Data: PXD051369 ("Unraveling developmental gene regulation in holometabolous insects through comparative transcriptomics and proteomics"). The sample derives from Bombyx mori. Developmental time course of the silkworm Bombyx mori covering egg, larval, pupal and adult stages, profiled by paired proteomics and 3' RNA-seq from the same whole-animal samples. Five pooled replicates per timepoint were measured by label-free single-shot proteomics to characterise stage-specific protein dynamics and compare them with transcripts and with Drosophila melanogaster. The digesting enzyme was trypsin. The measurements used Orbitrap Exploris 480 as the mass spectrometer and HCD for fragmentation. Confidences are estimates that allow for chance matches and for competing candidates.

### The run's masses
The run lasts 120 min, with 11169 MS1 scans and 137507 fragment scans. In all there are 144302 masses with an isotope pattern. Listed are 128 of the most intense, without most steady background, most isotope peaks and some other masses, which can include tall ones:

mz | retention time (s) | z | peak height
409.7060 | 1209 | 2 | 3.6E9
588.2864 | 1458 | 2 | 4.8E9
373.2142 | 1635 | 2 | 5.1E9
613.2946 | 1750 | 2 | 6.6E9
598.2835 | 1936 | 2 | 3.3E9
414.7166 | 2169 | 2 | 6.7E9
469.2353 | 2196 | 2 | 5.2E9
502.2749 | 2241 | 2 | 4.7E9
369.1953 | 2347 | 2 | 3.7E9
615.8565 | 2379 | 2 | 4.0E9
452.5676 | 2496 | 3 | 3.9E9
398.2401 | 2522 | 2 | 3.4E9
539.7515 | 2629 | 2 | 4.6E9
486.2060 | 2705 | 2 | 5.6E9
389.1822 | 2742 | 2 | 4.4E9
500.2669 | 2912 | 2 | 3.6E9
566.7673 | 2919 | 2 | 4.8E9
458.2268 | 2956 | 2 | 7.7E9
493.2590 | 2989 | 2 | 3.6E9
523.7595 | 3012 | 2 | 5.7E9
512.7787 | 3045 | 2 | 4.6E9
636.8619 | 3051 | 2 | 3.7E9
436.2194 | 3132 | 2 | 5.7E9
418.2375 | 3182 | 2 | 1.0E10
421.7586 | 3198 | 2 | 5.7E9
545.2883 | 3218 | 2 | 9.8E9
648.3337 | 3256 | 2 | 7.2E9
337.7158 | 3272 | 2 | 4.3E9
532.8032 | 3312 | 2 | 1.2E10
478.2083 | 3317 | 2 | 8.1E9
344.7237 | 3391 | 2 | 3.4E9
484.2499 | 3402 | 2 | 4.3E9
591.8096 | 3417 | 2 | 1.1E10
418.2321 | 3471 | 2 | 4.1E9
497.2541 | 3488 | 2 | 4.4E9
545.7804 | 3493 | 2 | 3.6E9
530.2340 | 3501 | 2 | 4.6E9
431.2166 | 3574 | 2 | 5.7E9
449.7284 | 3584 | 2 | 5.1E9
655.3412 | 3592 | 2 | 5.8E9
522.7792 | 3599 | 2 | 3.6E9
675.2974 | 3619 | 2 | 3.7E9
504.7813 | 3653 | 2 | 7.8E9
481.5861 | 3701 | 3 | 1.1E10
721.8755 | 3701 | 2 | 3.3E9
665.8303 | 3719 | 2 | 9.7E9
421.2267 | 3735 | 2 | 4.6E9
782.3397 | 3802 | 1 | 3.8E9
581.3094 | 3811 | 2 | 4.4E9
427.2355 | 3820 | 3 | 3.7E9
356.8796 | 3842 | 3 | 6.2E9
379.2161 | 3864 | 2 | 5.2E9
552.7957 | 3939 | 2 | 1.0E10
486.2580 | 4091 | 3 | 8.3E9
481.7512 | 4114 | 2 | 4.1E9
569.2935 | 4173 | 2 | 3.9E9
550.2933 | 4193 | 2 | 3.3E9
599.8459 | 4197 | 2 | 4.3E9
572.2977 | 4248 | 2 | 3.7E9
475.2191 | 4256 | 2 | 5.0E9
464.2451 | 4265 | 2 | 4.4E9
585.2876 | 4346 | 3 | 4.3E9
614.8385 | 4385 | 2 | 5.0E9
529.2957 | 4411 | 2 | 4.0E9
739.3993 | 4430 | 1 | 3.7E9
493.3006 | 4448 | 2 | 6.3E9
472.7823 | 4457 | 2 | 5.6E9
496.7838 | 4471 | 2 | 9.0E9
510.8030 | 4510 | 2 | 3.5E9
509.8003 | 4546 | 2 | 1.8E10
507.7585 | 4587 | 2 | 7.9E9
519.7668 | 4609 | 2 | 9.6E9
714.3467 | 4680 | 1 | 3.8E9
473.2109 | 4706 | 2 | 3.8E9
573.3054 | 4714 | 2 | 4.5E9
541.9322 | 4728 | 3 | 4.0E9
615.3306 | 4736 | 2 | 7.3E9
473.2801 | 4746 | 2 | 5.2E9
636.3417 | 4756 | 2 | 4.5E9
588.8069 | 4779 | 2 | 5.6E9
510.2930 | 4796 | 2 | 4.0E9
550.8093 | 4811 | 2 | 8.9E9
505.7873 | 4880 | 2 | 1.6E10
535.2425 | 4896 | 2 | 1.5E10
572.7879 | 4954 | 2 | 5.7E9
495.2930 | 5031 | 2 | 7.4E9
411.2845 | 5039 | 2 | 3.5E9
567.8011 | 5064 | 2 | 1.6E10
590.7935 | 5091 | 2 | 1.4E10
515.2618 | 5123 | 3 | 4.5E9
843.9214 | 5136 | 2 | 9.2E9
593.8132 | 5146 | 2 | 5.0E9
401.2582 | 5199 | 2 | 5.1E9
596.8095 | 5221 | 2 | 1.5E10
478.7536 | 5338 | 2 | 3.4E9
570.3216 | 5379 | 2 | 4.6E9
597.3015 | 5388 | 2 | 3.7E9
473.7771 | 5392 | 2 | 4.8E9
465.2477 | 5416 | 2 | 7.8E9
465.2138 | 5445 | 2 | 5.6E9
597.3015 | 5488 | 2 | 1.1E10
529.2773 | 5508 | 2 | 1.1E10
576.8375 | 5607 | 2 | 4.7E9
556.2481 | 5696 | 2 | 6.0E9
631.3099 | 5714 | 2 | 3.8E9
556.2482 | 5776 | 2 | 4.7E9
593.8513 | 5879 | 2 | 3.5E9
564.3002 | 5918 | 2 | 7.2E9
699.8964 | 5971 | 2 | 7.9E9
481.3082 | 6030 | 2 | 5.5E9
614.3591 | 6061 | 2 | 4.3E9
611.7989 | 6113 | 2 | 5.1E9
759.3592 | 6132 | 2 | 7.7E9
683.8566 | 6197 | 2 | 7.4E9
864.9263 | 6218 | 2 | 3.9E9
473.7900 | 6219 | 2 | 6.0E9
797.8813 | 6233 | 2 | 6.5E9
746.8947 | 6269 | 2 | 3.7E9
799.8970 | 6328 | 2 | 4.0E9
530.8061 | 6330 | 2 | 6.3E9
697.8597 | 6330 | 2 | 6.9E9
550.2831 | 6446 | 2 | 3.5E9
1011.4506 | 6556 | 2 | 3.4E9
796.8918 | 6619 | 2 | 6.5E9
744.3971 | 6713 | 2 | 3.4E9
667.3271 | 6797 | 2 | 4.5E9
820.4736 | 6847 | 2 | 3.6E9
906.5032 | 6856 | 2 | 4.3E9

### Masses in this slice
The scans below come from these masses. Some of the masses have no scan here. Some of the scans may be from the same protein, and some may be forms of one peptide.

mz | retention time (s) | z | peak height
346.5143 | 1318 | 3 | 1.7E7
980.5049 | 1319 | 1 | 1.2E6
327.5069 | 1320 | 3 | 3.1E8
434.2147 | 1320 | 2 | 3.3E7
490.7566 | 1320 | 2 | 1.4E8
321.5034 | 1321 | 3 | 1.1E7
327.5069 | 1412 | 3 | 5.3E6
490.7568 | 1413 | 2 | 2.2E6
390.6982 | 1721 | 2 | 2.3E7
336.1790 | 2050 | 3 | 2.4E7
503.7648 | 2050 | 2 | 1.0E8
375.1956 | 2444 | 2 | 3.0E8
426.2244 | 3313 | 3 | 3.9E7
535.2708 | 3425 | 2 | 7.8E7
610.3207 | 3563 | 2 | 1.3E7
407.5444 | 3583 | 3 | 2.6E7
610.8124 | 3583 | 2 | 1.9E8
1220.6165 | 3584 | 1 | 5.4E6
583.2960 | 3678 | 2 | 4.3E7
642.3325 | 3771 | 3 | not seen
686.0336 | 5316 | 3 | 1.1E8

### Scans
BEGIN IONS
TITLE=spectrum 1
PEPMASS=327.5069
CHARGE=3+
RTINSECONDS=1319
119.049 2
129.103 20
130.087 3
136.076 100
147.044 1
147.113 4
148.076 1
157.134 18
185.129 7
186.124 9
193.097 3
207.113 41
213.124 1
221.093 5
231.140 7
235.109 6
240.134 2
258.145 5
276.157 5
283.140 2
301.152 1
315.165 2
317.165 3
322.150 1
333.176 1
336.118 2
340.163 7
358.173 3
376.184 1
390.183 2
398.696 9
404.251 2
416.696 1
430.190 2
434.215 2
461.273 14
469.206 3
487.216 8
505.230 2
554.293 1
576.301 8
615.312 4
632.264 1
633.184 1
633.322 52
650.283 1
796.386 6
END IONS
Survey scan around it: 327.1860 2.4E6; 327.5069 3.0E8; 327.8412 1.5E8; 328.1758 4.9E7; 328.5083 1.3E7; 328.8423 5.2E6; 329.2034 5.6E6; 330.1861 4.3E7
Assignments: 147.113 = y1 +K; 276.157 = y2 +E; 404.251 = y3 +K; 461.273 = y4 +G; 231.140 = y4++; 576.301 = y5 +D; 633.322 = y6 +G; 317.165 = y6++; 796.386 = y7 +Y; 398.696 = y7++; 434.215 = y8++ +A; 185.129 = b2 +LA; 129.103 = y1-H2O; 130.087 = y1-NH3; 258.145 = y2-H2O; 615.312 = y6-H2O; 390.183 = y7-NH3++; 157.134 = a2; 186.124 = int(GK); 193.097 = int(YG-CO); 207.113 = int(AY-CO); 221.093 = int(YG); 235.109 = int(AY); 301.152 = int(DGK); 315.165 = int(GKE); 336.118 = int(YGD); 358.173 = int(GDGK); 136.076 = immonium Y
Proposed peptide: LAYGDGKEK [near certain, 99%]
Protein: Low molecular mass lipoprotein 4 (LP4, Q00801) (or a close relative)

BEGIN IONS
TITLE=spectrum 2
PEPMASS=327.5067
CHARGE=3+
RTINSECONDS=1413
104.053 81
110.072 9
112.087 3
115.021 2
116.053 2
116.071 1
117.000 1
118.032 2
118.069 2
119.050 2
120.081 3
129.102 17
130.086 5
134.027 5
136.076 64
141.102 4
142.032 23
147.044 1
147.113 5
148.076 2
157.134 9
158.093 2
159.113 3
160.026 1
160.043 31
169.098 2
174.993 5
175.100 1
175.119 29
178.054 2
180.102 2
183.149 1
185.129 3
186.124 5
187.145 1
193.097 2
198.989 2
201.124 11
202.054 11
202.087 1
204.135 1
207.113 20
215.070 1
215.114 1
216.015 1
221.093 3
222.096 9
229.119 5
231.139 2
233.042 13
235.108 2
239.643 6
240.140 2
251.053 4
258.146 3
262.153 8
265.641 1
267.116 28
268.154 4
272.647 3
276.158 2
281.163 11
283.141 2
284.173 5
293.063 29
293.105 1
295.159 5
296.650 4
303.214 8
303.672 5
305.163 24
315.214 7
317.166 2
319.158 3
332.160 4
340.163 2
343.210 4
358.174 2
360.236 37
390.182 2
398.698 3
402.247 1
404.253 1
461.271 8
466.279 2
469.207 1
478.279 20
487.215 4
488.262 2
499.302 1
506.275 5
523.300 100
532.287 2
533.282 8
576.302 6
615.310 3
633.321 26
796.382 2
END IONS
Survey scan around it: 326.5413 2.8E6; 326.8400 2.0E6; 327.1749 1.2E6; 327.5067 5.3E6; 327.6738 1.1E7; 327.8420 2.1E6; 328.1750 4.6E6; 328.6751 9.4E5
Same precursor as scan 1, but 2 min later. The peaks in common include scan 1's y3, y4, y4++, y5, y6, y6++, y7 and y7++.
Assignments: 147.113 = y1 +K; 276.158 = y2 +E; 404.253 = y3 +K; 461.271 = y4 +G; 231.139 = y4++; 576.302 = y5 +D; 633.321 = y6 +G; 317.166 = y6++; 796.382 = y7 +Y; 398.698 = y7++; 185.129 = b2 +LA; 129.102 = y1-H2O; 130.086 = y1-NH3; 258.146 = y2-H2O; 615.310 = y6-H2O; 390.182 = y7-NH3++; 157.134 = a2; 136.076 = immonium Y
Proposed peptide: LAYGDGKEK [near certain, 99%]
Protein: Low molecular mass lipoprotein 4 (LP4, Q00801) (or a close relative)

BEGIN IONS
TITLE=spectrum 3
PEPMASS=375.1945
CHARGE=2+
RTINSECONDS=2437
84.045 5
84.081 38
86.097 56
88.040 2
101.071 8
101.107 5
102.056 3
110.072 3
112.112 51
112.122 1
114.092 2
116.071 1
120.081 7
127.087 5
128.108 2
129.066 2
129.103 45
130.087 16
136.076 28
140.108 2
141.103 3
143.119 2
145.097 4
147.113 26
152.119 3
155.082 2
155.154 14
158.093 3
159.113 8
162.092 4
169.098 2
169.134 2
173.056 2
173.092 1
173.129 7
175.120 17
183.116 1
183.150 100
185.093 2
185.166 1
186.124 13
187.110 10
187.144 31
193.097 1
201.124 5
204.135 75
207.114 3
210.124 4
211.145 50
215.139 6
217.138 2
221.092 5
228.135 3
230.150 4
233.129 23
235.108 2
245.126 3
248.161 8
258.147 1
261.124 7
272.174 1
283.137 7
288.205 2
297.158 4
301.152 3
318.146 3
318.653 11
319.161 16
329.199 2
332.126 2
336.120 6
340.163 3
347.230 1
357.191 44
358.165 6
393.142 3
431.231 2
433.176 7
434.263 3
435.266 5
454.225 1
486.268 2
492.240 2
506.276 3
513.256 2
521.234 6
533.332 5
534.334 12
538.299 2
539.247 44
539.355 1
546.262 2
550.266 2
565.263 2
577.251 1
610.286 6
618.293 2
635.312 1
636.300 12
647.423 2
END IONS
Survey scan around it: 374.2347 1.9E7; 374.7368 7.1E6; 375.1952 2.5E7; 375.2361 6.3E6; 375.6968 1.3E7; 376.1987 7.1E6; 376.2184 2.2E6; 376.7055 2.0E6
Assignments: 147.113 = y1 +K; 204.135 = y2 +G; 319.161 = y3 +D; 539.247 = y5 +YG; 610.286 = y6 +A; 140.108 = b1 +[Delta:H(2)C(2)]-L; 211.145 = b2 +A; 431.231 = b4 +YG; 546.262 = b5 +D; 129.103 = y1-H2O; 130.087 = y1-NH3; 186.124 = y2-H2O; 187.110 = y2-NH3; 301.152 = y3-H2O; 521.234 = y5-H2O; 261.124 = y5-H2O++; 112.112 = a1; 183.150 = a2; 173.056 = int(GD); 193.097 = int(YG-CO); 207.114 = int(AY-CO); 221.092 = int(YG); 235.108 = int(AY); 336.120 = int(YGD); 393.142 = int(YGDG); 84.081 = immonium K-NH3; 86.097 = immonium L/I; 88.040 = immonium D; 101.107 = immonium K; 136.076 = immonium Y
Proposed peptide: [Delta:H(2)C(2)]-LAYGDGK [toss-up, 45%] or [Delta:H(2)C(2)]-IAYGDGK [long shot, 35%]
I/L variants: identical fragment masses.
Protein: Low molecular mass lipoprotein 4 (LP4, Q00801) (or a close relative), if the peptide is right

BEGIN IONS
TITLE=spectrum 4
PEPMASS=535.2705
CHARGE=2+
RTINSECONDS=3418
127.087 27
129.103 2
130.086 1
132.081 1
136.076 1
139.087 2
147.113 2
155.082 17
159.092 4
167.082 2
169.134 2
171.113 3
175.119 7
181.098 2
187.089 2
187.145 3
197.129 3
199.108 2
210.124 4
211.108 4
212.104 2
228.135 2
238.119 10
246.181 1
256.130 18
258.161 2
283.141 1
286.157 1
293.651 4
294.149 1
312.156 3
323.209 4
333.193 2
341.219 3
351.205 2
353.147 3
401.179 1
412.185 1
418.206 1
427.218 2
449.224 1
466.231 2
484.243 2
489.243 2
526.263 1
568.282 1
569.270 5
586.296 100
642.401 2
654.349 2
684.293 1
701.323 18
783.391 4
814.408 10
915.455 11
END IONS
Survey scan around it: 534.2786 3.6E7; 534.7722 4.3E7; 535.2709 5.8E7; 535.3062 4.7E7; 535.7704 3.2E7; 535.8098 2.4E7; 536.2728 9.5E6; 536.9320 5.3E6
Assignments: 175.119 = y1 +R; 418.206 = y3 +NE; 489.243 = y4 +A; 586.296 = y5 +P; 293.651 = y5++; 701.323 = y6 +D; 814.408 = y7 +L; 915.455 = y8 +T; 155.082 = b2 +GP; 256.130 = b3 +T; 484.243 = b5 +LD; 401.179 = y3-NH3; 568.282 = y5-H2O; 569.270 = y5-NH3; 684.293 = y6-NH3; 449.224 = y8-H2O++; 238.119 = b3-H2O; 351.205 = b4-H2O; 466.231 = b5-H2O; 127.087 = a2; 228.135 = a3; 526.263 = p-H2O++; 171.113 = int(PT-CO); 181.098 = int(PT-H2O); 199.108 = int(PT); 283.141 = int(PAN); 412.185 = int(PANE); 427.218 = int(PTLD)
Proposed peptide: GPTLDPANER [near certain, 99%]
Protein: Low molecular mass lipoprotein 4 (LP4, Q00801) (or a close relative)

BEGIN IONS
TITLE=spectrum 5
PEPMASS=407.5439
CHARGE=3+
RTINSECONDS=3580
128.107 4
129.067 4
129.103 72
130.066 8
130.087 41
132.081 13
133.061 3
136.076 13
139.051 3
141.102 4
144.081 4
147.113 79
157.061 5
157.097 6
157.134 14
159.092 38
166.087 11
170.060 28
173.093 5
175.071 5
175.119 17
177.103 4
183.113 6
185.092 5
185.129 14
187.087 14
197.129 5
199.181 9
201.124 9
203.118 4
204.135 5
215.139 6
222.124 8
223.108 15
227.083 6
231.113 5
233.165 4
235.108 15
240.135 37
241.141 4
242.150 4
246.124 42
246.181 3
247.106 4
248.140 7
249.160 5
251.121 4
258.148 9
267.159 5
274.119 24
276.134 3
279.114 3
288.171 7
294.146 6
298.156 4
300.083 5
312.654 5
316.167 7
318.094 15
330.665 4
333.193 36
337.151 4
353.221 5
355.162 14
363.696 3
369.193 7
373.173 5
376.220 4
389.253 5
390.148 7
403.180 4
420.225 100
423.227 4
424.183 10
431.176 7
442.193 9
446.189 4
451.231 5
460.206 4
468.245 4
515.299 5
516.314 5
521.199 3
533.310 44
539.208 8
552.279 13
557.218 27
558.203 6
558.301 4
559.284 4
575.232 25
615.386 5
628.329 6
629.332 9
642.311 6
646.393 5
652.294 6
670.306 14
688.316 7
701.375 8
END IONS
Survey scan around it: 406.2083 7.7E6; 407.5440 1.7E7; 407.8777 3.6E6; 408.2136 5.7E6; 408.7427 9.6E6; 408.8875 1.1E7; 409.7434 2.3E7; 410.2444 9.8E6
Assignments: 147.113 = y1 +K; 333.193 = y2 +W; 420.225 = y3 +S; 533.310 = y4 +I; 267.159 = y4++; 646.393 = y5 +L; 258.148 = b2 +EK; 373.173 = b3 +N[Deamidated]; 460.206 = b4 +S; 575.232 = b5 +D; 688.316 = b6 +L; 129.103 = y1-H2O; 130.087 = y1-NH3; 316.167 = y2-NH3; 515.299 = y4-H2O; 240.135 = b2-H2O; 355.162 = b3-H2O; 442.193 = b4-H2O; 557.218 = b5-H2O; 558.203 = b5-NH3; 279.114 = b5-H2O++; 670.306 = b6-H2O; 183.113 = int(IS-H2O); 201.124 = int(IS); 246.124 = int(SW-CO); 274.119 = int(SW); 300.083 = int(N[Deamidated]SD-H2O); 318.094 = int(N[Deamidated]SD); 431.176 = int(N[Deamidated]SDL); 446.189 = int(KN[Deamidated]SD); 159.092 = immonium W
Proposed peptide: EKN[Deamidated]SDLISWK [near certain, 99%]
Protein: Low molecular mass lipoprotein 4 (LP4, Q00801) (or a close relative)

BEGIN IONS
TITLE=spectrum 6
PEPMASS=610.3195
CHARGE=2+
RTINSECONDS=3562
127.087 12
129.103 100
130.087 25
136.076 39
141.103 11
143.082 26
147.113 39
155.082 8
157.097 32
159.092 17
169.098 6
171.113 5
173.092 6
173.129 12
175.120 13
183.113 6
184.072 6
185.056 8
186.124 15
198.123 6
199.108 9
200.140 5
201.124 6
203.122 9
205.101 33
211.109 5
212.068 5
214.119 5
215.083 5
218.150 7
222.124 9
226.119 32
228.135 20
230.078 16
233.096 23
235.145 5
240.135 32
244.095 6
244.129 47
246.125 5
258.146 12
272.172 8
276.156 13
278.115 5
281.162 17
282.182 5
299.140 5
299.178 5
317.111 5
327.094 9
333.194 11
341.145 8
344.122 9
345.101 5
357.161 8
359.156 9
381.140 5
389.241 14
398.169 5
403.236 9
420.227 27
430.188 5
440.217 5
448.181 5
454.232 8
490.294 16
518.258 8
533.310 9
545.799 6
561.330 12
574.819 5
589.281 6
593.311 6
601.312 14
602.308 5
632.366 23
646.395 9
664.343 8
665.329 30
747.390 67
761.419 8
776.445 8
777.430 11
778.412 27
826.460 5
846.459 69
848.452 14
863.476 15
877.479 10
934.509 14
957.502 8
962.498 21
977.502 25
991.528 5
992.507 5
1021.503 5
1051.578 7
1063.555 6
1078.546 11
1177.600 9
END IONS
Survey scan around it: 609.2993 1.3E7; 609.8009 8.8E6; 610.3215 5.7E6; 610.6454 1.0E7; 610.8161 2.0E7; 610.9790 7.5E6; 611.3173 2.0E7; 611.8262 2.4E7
Relative to scan 5, this peptide measures about 0.99 Da lighter. The peaks in common include that scan's b2, y1, y2, y3, y4 and y5.
Assignments: 147.113 = y1 +K; 333.194 = y2 +W; 420.227 = y3 +S; 533.310 = y4 +I; 646.395 = y5 +L; 761.419 = y6 +D; 848.452 = y7 +S; 962.498 = y8 +N; 545.799 = y9++ +K; 258.146 = b2 +EK; 129.103 = y1-H2O; 130.087 = y1-NH3; 240.135 = b2-H2O; 601.312 = p-H2O++; 159.092 = immonium W
Proposed peptide: EKNSDLISWK [near certain, 99%]
Protein: Low molecular mass lipoprotein 4 (LP4, Q00801) (or a close relative)

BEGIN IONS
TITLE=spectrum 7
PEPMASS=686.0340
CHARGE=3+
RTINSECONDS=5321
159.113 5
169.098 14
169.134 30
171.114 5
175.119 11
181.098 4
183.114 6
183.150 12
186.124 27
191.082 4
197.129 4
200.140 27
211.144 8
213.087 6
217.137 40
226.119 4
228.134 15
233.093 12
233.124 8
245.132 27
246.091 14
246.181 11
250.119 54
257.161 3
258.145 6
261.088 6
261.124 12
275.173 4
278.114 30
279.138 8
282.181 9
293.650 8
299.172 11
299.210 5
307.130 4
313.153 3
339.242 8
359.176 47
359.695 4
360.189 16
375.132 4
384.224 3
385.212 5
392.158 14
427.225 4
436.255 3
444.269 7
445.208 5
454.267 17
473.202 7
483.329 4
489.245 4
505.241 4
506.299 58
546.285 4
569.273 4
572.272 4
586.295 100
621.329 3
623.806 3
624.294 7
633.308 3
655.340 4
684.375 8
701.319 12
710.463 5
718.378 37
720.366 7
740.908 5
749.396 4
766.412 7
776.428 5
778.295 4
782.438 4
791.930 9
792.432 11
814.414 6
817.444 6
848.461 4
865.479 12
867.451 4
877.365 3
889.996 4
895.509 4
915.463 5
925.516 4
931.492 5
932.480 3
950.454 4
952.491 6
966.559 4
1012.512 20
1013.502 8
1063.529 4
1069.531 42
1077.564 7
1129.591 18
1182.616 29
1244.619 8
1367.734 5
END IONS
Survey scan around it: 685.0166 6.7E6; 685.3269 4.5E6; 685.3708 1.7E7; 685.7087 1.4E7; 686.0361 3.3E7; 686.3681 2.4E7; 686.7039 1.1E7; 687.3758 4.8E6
Against scan 4, the neutral mass is about 986.55 Da heavier. Recurring here: that scan's y1, y4, y5, y5++, y6, y7 and y8.
Assignments: 175.119 = y1 +R; 489.245 = y4 +ANE; 586.295 = y5 +P; 293.650 = y5++; 701.319 = y6 +D; 814.414 = y7 +L; 915.463 = y8 +T; 1012.512 = y9 +P; 1069.531 = y10 +G; 1182.616 = y11 +L; 1367.734 = y12 +K[Carbamidomethyl]; 684.375 = y12++; 740.908 = y13++ +L; 776.428 = y14++ +A; 889.996 = y16++ +NL; 278.114 = b2 +NY; 392.158 = b3 +N; 505.241 = b4 +L; 569.273 = y5-NH3; 261.088 = b2-NH3; 375.132 = b3-NH3; 932.480 = b17-H2O++; 250.119 = a2; 299.172 = int(NLA); 483.329 = int(LALK[Carbamidomethyl])
Proposed peptide: NYNLALK[Carbamidomethyl]LGPTLDPANER [likely, 75%]
Protein: Low molecular mass lipoprotein 4 (LP4, Q00801) (or a close relative), if the peptide is right

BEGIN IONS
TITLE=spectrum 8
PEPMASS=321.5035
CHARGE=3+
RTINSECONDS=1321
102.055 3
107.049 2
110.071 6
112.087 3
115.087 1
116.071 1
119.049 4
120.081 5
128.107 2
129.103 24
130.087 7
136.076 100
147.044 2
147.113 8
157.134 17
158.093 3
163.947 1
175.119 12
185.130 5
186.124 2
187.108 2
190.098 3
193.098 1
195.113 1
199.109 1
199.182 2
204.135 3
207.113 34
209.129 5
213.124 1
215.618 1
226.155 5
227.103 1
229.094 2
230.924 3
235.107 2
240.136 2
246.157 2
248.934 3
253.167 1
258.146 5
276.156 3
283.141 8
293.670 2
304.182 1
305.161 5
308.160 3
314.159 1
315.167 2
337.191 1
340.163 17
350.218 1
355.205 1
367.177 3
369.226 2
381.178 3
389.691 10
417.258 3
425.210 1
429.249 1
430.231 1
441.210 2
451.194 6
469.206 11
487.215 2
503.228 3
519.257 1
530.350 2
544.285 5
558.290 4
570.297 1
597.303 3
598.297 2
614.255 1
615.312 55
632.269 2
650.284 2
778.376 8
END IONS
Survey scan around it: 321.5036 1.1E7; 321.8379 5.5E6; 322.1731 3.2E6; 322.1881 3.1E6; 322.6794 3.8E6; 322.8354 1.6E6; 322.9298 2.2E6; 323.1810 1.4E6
Compared with scan 2, the neutral mass is about 18.01 Da lighter. Shared peaks include scan 2's b2, y1 and y2. Moved by the same mass, divided by the ion's charge: scan 2's y5 to 558.290, y6 to 615.312, y6++ to 308.160, y7 to 778.376, y7++ to 389.691.
Assignments: 147.113 = y1 +K; 276.156 = y2 +E; 558.290 = y5 +D[Dehydrated]GK; 615.312 = y6 +G; 308.160 = y6++; 778.376 = y7 +Y; 389.691 = y7++; 425.210 = y8++ +A; 185.130 = b2 +LA; 129.103 = y1-H2O; 130.087 = y1-NH3; 258.146 = y2-H2O; 597.303 = y6-H2O; 381.178 = y7-NH3++; 157.134 = a2; 186.124 = int(GK); 207.113 = int(AY-CO); 235.107 = int(AY); 283.141 = int(D[Dehydrated]GK); 315.167 = int(GKE); 340.163 = int(GD[Dehydrated]GK); 102.055 = immonium E; 136.076 = immonium Y
Proposed peptide: LAYGD[Dehydrated]GKEK [toss-up, 60%] or LAYGDGKE[Dehydrated]K [long shot, 25%]
The peaks do not settle the modification site.
Protein: Low molecular mass lipoprotein 4 (LP4, Q00801) (or a close relative)

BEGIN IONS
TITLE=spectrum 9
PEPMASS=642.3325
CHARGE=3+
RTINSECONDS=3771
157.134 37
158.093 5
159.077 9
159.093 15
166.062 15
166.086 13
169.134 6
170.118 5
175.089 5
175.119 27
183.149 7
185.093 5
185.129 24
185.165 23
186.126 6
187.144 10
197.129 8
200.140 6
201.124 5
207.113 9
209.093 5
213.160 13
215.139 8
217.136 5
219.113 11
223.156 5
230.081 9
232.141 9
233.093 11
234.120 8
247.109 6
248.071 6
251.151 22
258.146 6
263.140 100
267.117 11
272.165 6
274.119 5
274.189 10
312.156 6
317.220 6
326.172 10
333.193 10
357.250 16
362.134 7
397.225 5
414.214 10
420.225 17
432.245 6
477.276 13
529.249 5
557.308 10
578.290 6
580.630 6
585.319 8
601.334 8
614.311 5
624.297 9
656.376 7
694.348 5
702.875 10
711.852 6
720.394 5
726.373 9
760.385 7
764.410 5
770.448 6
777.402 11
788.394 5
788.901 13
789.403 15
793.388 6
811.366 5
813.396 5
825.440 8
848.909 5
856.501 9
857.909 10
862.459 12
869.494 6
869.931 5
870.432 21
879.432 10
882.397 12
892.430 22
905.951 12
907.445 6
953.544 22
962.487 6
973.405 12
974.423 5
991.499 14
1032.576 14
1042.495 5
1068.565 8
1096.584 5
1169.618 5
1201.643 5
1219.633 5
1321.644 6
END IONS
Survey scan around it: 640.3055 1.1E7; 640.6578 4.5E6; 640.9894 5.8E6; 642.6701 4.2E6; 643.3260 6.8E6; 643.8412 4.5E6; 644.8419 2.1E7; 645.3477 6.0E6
Assignments: 333.193 = y2 +WK; 420.225 = y3 +S; 1219.633 = y10; 702.875 = y12++ +GK; 760.385 = y13++ +D; 788.901 = y14++ +G; 870.432 = y15++ +Y; 905.951 = y16++ +A; 185.129 = b2 +LA; 962.487 = b9; 157.134 = a2; 159.093 = immonium W; 789.403 = y14++ 13C
Proposed peptide: LAYGDGKEKNSDLISWK isolated at M+1 [near certain, 99%]
Protein: Low molecular mass lipoprotein 4 (LP4, Q00801) (or a close relative)

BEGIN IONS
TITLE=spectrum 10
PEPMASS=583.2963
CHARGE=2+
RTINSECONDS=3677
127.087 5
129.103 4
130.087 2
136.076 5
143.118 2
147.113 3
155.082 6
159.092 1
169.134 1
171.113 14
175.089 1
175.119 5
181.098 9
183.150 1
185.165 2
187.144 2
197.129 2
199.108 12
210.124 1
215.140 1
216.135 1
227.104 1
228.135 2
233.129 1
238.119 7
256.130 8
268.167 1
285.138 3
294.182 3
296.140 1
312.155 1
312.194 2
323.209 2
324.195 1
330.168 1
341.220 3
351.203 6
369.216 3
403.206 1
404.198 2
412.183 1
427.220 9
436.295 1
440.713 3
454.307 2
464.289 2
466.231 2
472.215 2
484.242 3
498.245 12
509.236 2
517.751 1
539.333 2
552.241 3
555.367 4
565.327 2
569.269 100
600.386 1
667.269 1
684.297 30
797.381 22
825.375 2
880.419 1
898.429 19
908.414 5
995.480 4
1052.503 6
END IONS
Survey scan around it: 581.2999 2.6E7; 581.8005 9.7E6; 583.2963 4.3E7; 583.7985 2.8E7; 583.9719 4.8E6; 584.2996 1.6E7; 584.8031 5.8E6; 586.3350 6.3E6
Assignments: 175.119 = y1 +R; 472.215 = y4 +AN[Ammonia-loss]E; 569.269 = y5 +P; 285.138 = y5++; 684.297 = y6 +D; 797.381 = y7 +L; 898.429 = y8 +T; 995.480 = y9 +P; 498.245 = y9++; 1052.503 = y10 +G; 171.113 = b2 +LG; 268.167 = b3 +P; 369.216 = b4 +T; 552.241 = y5-NH3; 667.269 = y6-NH3; 880.419 = y8-H2O; 440.713 = y8-H2O++; 517.751 = y10-H2O++; 351.203 = b4-H2O; 464.289 = b5-H2O; 143.118 = a2; 341.220 = a4; 127.087 = int(GP-CO); 155.082 = int(GP); 181.098 = int(PT-H2O); 187.144 = int(TL-CO); 197.129 = int(TL-H2O); 199.108 = int(PT); 215.140 = int(TL); 238.119 = int(GPT-H2O); 256.130 = int(GPT); 294.182 = int(PTL-H2O); 312.155 = int(TLD-H2O); 312.194 = int(PTL); 330.168 = int(TLD); 427.220 = int(PTLD)
Proposed peptide: LGPTLDPAN[Ammonia-loss]ER [likely, 70%]
Protein: Low molecular mass lipoprotein 4 (LP4, Q00801) (or a close relative), if the peptide is right

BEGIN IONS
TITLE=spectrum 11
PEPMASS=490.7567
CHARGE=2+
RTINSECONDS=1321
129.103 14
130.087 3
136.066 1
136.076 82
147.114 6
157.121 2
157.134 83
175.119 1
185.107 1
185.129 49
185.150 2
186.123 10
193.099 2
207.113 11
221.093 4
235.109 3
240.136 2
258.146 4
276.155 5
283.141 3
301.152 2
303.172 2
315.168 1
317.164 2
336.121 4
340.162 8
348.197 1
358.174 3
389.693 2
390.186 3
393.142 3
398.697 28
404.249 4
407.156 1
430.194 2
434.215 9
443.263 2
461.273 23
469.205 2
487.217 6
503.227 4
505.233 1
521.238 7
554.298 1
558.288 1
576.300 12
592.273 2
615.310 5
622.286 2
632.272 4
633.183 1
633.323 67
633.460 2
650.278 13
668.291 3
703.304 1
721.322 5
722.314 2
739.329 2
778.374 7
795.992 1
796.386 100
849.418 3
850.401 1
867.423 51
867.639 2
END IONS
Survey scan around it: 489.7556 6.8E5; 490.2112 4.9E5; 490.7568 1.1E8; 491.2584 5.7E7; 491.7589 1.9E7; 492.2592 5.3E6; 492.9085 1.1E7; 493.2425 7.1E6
Same neutral mass as scan 1, at another charge and at about the same time. Shared peaks include that scan's y3, y4, y5, y6, y6++, y7, y7++ and y8++.
Assignments: 147.114 = y1 +K; 276.155 = y2 +E; 404.249 = y3 +K; 461.273 = y4 +G; 576.300 = y5 +D; 633.323 = y6 +G; 317.164 = y6++; 796.386 = y7 +Y; 398.697 = y7++; 867.423 = y8 +A; 434.215 = y8++; 185.129 = b2 +LA; 348.197 = b3 +Y; 129.103 = y1-H2O; 130.087 = y1-NH3; 258.146 = y2-H2O; 443.263 = y4-H2O; 558.288 = y5-H2O; 615.310 = y6-H2O; 778.374 = y7-H2O; 389.693 = y7-H2O++; 390.186 = y7-NH3++; 849.418 = y8-H2O; 850.401 = y8-NH3; 157.134 = a2; 186.123 = int(GK); 193.099 = int(YG-CO); 207.113 = int(AY-CO); 221.093 = int(YG); 235.109 = int(AY); 301.152 = int(DGK); 315.168 = int(GKE); 336.121 = int(YGD); 358.174 = int(GDGK); 393.142 = int(YGDG); 407.156 = int(AYGD); 430.194 = int(DGKE); 136.076 = immonium Y
Proposed peptide: LAYGDGKEK [near certain, 99%]
Protein: Low molecular mass lipoprotein 4 (LP4, Q00801) (or a close relative)

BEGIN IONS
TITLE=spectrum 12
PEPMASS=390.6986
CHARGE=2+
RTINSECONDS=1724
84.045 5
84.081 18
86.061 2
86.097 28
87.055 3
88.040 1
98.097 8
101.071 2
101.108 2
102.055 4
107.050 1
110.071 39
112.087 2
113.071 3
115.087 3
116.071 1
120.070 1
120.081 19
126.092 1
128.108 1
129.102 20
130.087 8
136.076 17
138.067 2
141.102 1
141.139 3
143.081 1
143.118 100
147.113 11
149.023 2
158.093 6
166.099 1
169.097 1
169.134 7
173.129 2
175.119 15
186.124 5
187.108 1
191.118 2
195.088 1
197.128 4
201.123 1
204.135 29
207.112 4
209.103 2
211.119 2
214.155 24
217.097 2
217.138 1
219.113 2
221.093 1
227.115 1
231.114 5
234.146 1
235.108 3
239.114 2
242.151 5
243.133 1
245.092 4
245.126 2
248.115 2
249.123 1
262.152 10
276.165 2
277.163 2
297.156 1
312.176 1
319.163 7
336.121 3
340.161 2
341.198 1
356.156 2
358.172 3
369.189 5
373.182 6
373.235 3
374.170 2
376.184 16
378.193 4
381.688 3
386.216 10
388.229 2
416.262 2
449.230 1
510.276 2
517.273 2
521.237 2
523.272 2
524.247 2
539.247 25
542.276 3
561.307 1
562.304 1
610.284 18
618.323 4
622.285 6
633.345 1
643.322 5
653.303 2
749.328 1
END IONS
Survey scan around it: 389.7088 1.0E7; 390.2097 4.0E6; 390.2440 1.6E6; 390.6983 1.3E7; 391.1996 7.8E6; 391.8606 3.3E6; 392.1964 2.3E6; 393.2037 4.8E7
Assignments: 147.113 = y1 +K; 204.135 = y2 +G; 319.163 = y3 +D; 376.184 = y4 +G; 539.247 = y5 +Y; 610.284 = y6 +A; 242.151 = b2 +[Carbamidomethyl]-LA; 129.102 = y1-H2O; 130.087 = y1-NH3; 186.124 = y2-H2O; 187.108 = y2-NH3; 358.172 = y4-H2O; 521.237 = y5-H2O; 143.118 = a1; 214.155 = a2; 207.112 = int(AY-CO); 221.093 = int(YG); 235.108 = int(AY); 336.121 = int(YGD); 84.081 = immonium K-NH3; 86.097 = immonium L/I; 88.040 = immonium D; 101.108 = immonium K; 136.076 = immonium Y
Proposed peptide: [Carbamidomethyl]-LAYGDGK [toss-up, 50%] or [Carbamidomethyl]-IAYGDGK [toss-up, 40%]
I/L variants: identical fragment masses.
Protein: Low molecular mass lipoprotein 4 (LP4, Q00801) (or a close relative)

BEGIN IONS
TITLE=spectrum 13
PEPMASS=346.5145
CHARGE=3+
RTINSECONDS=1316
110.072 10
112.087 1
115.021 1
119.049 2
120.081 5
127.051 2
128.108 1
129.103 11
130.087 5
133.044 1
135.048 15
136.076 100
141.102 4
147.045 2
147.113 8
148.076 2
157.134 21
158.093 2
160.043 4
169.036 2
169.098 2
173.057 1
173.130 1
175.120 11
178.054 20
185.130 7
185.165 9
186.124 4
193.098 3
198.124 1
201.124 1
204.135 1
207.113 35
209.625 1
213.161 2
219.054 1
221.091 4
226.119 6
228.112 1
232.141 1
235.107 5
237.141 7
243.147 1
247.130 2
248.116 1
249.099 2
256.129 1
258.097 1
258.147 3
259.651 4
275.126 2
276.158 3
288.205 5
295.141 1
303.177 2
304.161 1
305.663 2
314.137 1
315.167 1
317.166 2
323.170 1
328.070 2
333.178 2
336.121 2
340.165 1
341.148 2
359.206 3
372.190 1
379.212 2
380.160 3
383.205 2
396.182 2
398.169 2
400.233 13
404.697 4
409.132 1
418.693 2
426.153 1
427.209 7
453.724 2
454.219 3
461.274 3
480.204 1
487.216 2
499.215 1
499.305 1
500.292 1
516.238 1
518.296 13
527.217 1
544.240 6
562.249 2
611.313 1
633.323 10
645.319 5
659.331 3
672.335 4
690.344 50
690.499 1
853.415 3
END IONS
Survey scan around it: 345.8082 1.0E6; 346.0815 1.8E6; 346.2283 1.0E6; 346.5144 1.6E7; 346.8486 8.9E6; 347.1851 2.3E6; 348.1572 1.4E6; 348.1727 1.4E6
Compared with scan 1, this peptide measures about 57.02 Da heavier. Recurring here: scan 1's b2, y1 and y2. Moved by the same mass, divided by the ion's charge: scan 1's y3 to 461.274, y4 to 518.296, y4++ to 259.651, y5 to 633.323, y6 to 690.344.
Assignments: 147.113 = y1 +K; 276.158 = y2 +E; 461.274 = y3 +K[Carbamidomethyl]; 518.296 = y4 +G; 259.651 = y4++; 633.323 = y5 +D; 317.166 = y5++; 690.344 = y6 +G; 853.415 = y7 +Y; 427.209 = y7++; 185.130 = b2 +LA; 129.103 = y1-H2O; 130.087 = y1-NH3; 258.147 = y2-H2O; 672.335 = y6-H2O; 418.693 = y7-NH3++; 453.724 = y8-H2O++; 454.219 = y8-NH3++; 157.134 = a2; 173.057 = int(GD); 193.098 = int(YG-CO); 207.113 = int(AY-CO); 221.091 = int(YG); 235.107 = int(AY); 243.147 = int(GK[Carbamidomethyl]); 315.167 = int(K[Carbamidomethyl]E); 336.121 = int(YGD); 372.190 = int(GK[Carbamidomethyl]E); 487.216 = int(DGK[Carbamidomethyl]E); 136.076 = immonium Y
Proposed peptide: LAYGDGK[Carbamidomethyl]EK [likely, 65%] or LAYGDGKE[Carbamidomethyl]K [long shot, 10%]
The peaks do not settle the modification site.
Protein: Low molecular mass lipoprotein 4 (LP4, Q00801) (or a close relative), if the peptide is right

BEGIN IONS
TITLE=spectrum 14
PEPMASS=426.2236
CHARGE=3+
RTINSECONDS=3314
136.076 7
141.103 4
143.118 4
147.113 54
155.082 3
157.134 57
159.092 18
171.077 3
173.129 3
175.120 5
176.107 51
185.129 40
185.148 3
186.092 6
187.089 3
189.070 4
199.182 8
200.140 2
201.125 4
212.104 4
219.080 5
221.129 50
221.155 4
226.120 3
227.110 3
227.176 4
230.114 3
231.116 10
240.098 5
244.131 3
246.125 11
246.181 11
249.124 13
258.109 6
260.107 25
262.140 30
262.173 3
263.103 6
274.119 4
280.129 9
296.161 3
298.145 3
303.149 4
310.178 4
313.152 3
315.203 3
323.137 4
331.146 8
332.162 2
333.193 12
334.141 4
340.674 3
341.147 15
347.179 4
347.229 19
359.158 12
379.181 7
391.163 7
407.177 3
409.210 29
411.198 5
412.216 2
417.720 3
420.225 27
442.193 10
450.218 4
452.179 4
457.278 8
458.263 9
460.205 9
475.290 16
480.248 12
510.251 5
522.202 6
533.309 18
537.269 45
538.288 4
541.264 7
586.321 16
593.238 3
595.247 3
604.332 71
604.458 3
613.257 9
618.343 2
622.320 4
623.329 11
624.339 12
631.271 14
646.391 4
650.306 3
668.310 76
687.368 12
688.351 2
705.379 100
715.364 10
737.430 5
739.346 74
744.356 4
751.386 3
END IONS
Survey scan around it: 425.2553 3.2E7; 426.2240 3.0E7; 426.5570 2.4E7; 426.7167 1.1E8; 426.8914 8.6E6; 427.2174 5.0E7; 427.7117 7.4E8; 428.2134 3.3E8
Assignments: 147.113 = y1 +K; 333.193 = y2 +W; 420.225 = y3 +S; 533.309 = y4 +I; 646.391 = y5 +L; 631.271 = b5; 744.356 = b6 +L; 411.198 = b3-H2O; 613.257 = b5-H2O; 159.092 = immonium W
Proposed peptide: EK[Carbamidomethyl]NSDLISWK [long shot, 35%]
Protein: Low molecular mass lipoprotein 4 (LP4, Q00801) (or a close relative), if the peptide is right

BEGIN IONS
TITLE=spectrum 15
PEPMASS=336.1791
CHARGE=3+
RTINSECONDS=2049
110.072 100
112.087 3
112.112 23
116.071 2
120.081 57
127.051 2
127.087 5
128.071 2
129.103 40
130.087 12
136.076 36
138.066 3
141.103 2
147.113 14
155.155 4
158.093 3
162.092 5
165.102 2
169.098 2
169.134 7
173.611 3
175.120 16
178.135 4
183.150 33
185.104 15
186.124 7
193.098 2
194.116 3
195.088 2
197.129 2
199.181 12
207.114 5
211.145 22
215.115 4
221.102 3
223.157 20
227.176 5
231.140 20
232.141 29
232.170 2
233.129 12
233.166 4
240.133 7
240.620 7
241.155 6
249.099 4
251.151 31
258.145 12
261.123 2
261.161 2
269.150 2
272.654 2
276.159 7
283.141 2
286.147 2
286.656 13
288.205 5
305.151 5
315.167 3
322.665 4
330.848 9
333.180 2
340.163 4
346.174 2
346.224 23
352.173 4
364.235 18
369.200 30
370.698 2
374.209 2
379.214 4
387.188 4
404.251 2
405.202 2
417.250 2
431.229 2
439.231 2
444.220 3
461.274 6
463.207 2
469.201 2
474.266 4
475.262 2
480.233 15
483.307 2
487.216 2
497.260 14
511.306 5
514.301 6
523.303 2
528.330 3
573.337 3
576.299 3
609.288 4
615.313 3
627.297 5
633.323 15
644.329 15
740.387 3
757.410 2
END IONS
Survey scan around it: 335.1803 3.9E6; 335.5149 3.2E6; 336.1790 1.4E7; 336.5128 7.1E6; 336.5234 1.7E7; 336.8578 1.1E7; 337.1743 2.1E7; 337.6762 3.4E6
Compared with scan 1, the neutral mass is about 26.02 Da heavier. The peaks in common include that scan's y1, y2, y3, y4, y4++, y5 and y6. Moved by the same mass: that scan's b2 to 211.145.
Assignments: 147.113 = y1 +K; 276.159 = y2 +E; 404.251 = y3 +K; 461.274 = y4 +G; 231.140 = y4++; 576.299 = y5 +D; 633.323 = y6 +G; 211.145 = b2 +[Delta:H(2)C(2)]-LA; 374.209 = b3 +Y; 431.229 = b4 +G; 129.103 = y1-H2O; 130.087 = y1-NH3; 258.145 = y2-H2O; 194.116 = y3-NH3++; 615.313 = y6-H2O; 112.112 = a1; 183.150 = a2; 315.167 = int(GKE); 136.076 = immonium Y
Proposed peptide: [Delta:H(2)C(2)]-LAYGDGKEK [very likely, 85%]
Protein: Low molecular mass lipoprotein 4 (LP4, Q00801) (or a close relative)

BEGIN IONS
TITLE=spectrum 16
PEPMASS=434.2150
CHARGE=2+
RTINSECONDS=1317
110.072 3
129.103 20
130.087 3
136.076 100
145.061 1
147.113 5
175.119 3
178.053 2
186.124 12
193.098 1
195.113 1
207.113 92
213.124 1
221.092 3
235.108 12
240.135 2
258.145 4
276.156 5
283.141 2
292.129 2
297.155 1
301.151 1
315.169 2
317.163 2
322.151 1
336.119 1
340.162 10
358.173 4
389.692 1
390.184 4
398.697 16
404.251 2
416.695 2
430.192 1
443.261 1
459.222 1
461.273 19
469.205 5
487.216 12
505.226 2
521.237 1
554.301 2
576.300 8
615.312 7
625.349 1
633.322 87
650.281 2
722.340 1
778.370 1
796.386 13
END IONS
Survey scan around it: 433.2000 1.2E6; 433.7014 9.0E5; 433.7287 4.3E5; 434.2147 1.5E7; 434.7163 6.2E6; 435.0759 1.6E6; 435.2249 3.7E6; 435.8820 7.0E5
Against scan 2, this peptide measures about 113.08 Da lighter. Recurring here: scan 2's y2, y3, y4, y5, y6, y6++, y7 and y7++.
Assignments: 147.113 = y1 +K; 276.156 = y2 +E; 404.251 = y3 +K; 461.273 = y4 +G; 576.300 = y5 +D; 633.322 = y6 +G; 317.163 = y6++; 796.386 = y7 +Y; 398.697 = y7++; 235.108 = b2 +AY; 292.129 = b3 +G; 129.103 = y1-H2O; 130.087 = y1-NH3; 258.145 = y2-H2O; 443.261 = y4-H2O; 615.312 = y6-H2O; 778.370 = y7-H2O; 389.692 = y7-H2O++; 390.184 = y7-NH3++; 207.113 = a2; 186.124 = int(GK); 193.098 = int(YG-CO); 221.092 = int(YG); 297.155 = int(GKE-H2O); 301.151 = int(DGK); 315.169 = int(GKE); 336.119 = int(YGD); 358.173 = int(GDGK); 430.192 = int(DGKE); 136.076 = immonium Y
Proposed peptide: AYGDGKEK [near certain, 99%]
Protein: Low molecular mass lipoprotein 4 (LP4, Q00801) (or a close relative)

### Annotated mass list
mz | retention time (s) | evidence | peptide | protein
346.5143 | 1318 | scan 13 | LAYGDGK[Carbamidomethyl]EK (uncertain) | LP4 (or a close relative), if the peptide is right
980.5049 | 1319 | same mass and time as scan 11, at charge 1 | LAYGDGKEK | LP4 (or a close relative)
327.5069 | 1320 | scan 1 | LAYGDGKEK | LP4 (or a close relative)
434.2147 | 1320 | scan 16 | AYGDGKEK | LP4 (or a close relative)
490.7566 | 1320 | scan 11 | LAYGDGKEK | LP4 (or a close relative)
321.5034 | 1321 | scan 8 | LAYGD[Dehydrated]GKEK (site uncertain) | LP4 (or a close relative)
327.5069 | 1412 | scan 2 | LAYGDGKEK | LP4 (or a close relative)
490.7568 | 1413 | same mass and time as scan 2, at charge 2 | LAYGDGKEK | LP4 (or a close relative)
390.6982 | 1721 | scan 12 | [Carbamidomethyl]-LAYGDGK (I or L uncertain) | LP4 (or a close relative)
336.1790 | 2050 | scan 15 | [Delta:H(2)C(2)]-LAYGDGKEK | LP4 (or a close relative)
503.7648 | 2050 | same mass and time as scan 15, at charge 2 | [Delta:H(2)C(2)]-LAYGDGKEK | LP4 (or a close relative)
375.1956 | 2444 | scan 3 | [Delta:H(2)C(2)]-LAYGDGK (only a guess) | LP4 (or a close relative), if the peptide is right
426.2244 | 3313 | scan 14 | EK[Carbamidomethyl]NSDLISWK (only a guess) | LP4 (or a close relative), if the peptide is right
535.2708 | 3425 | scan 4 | GPTLDPANER | LP4 (or a close relative)
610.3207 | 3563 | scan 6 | EKNSDLISWK | LP4 (or a close relative)
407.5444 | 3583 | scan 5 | EKN[Deamidated]SDLISWK | LP4 (or a close relative)
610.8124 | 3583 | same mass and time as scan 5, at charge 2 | EKN[Deamidated]SDLISWK | LP4 (or a close relative)
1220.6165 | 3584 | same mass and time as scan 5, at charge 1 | EKN[Deamidated]SDLISWK | LP4 (or a close relative)
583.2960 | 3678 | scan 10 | LGPTLDPAN[Ammonia-loss]ER (uncertain) | LP4 (or a close relative), if the peptide is right
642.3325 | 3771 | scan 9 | LAYGDGKEKNSDLISWK isolated at M+1 | LP4 (or a close relative)
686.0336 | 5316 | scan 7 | NYNLALK[Carbamidomethyl]LGPTLDPANER (uncertain) | LP4 (or a close relative), if the peptide is right

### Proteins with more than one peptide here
- Scans 1, 2, 4, 5, 6, 8, 9, 11, 12, 15 and 16: 6 peptides of Low molecular mass lipoprotein 4 (LP4, Q00801). These scans cover residues 127-153 of its 263 residues. Each could also come from a close relative. Scans 3, 7, 10, 13 and 14 may belong here too.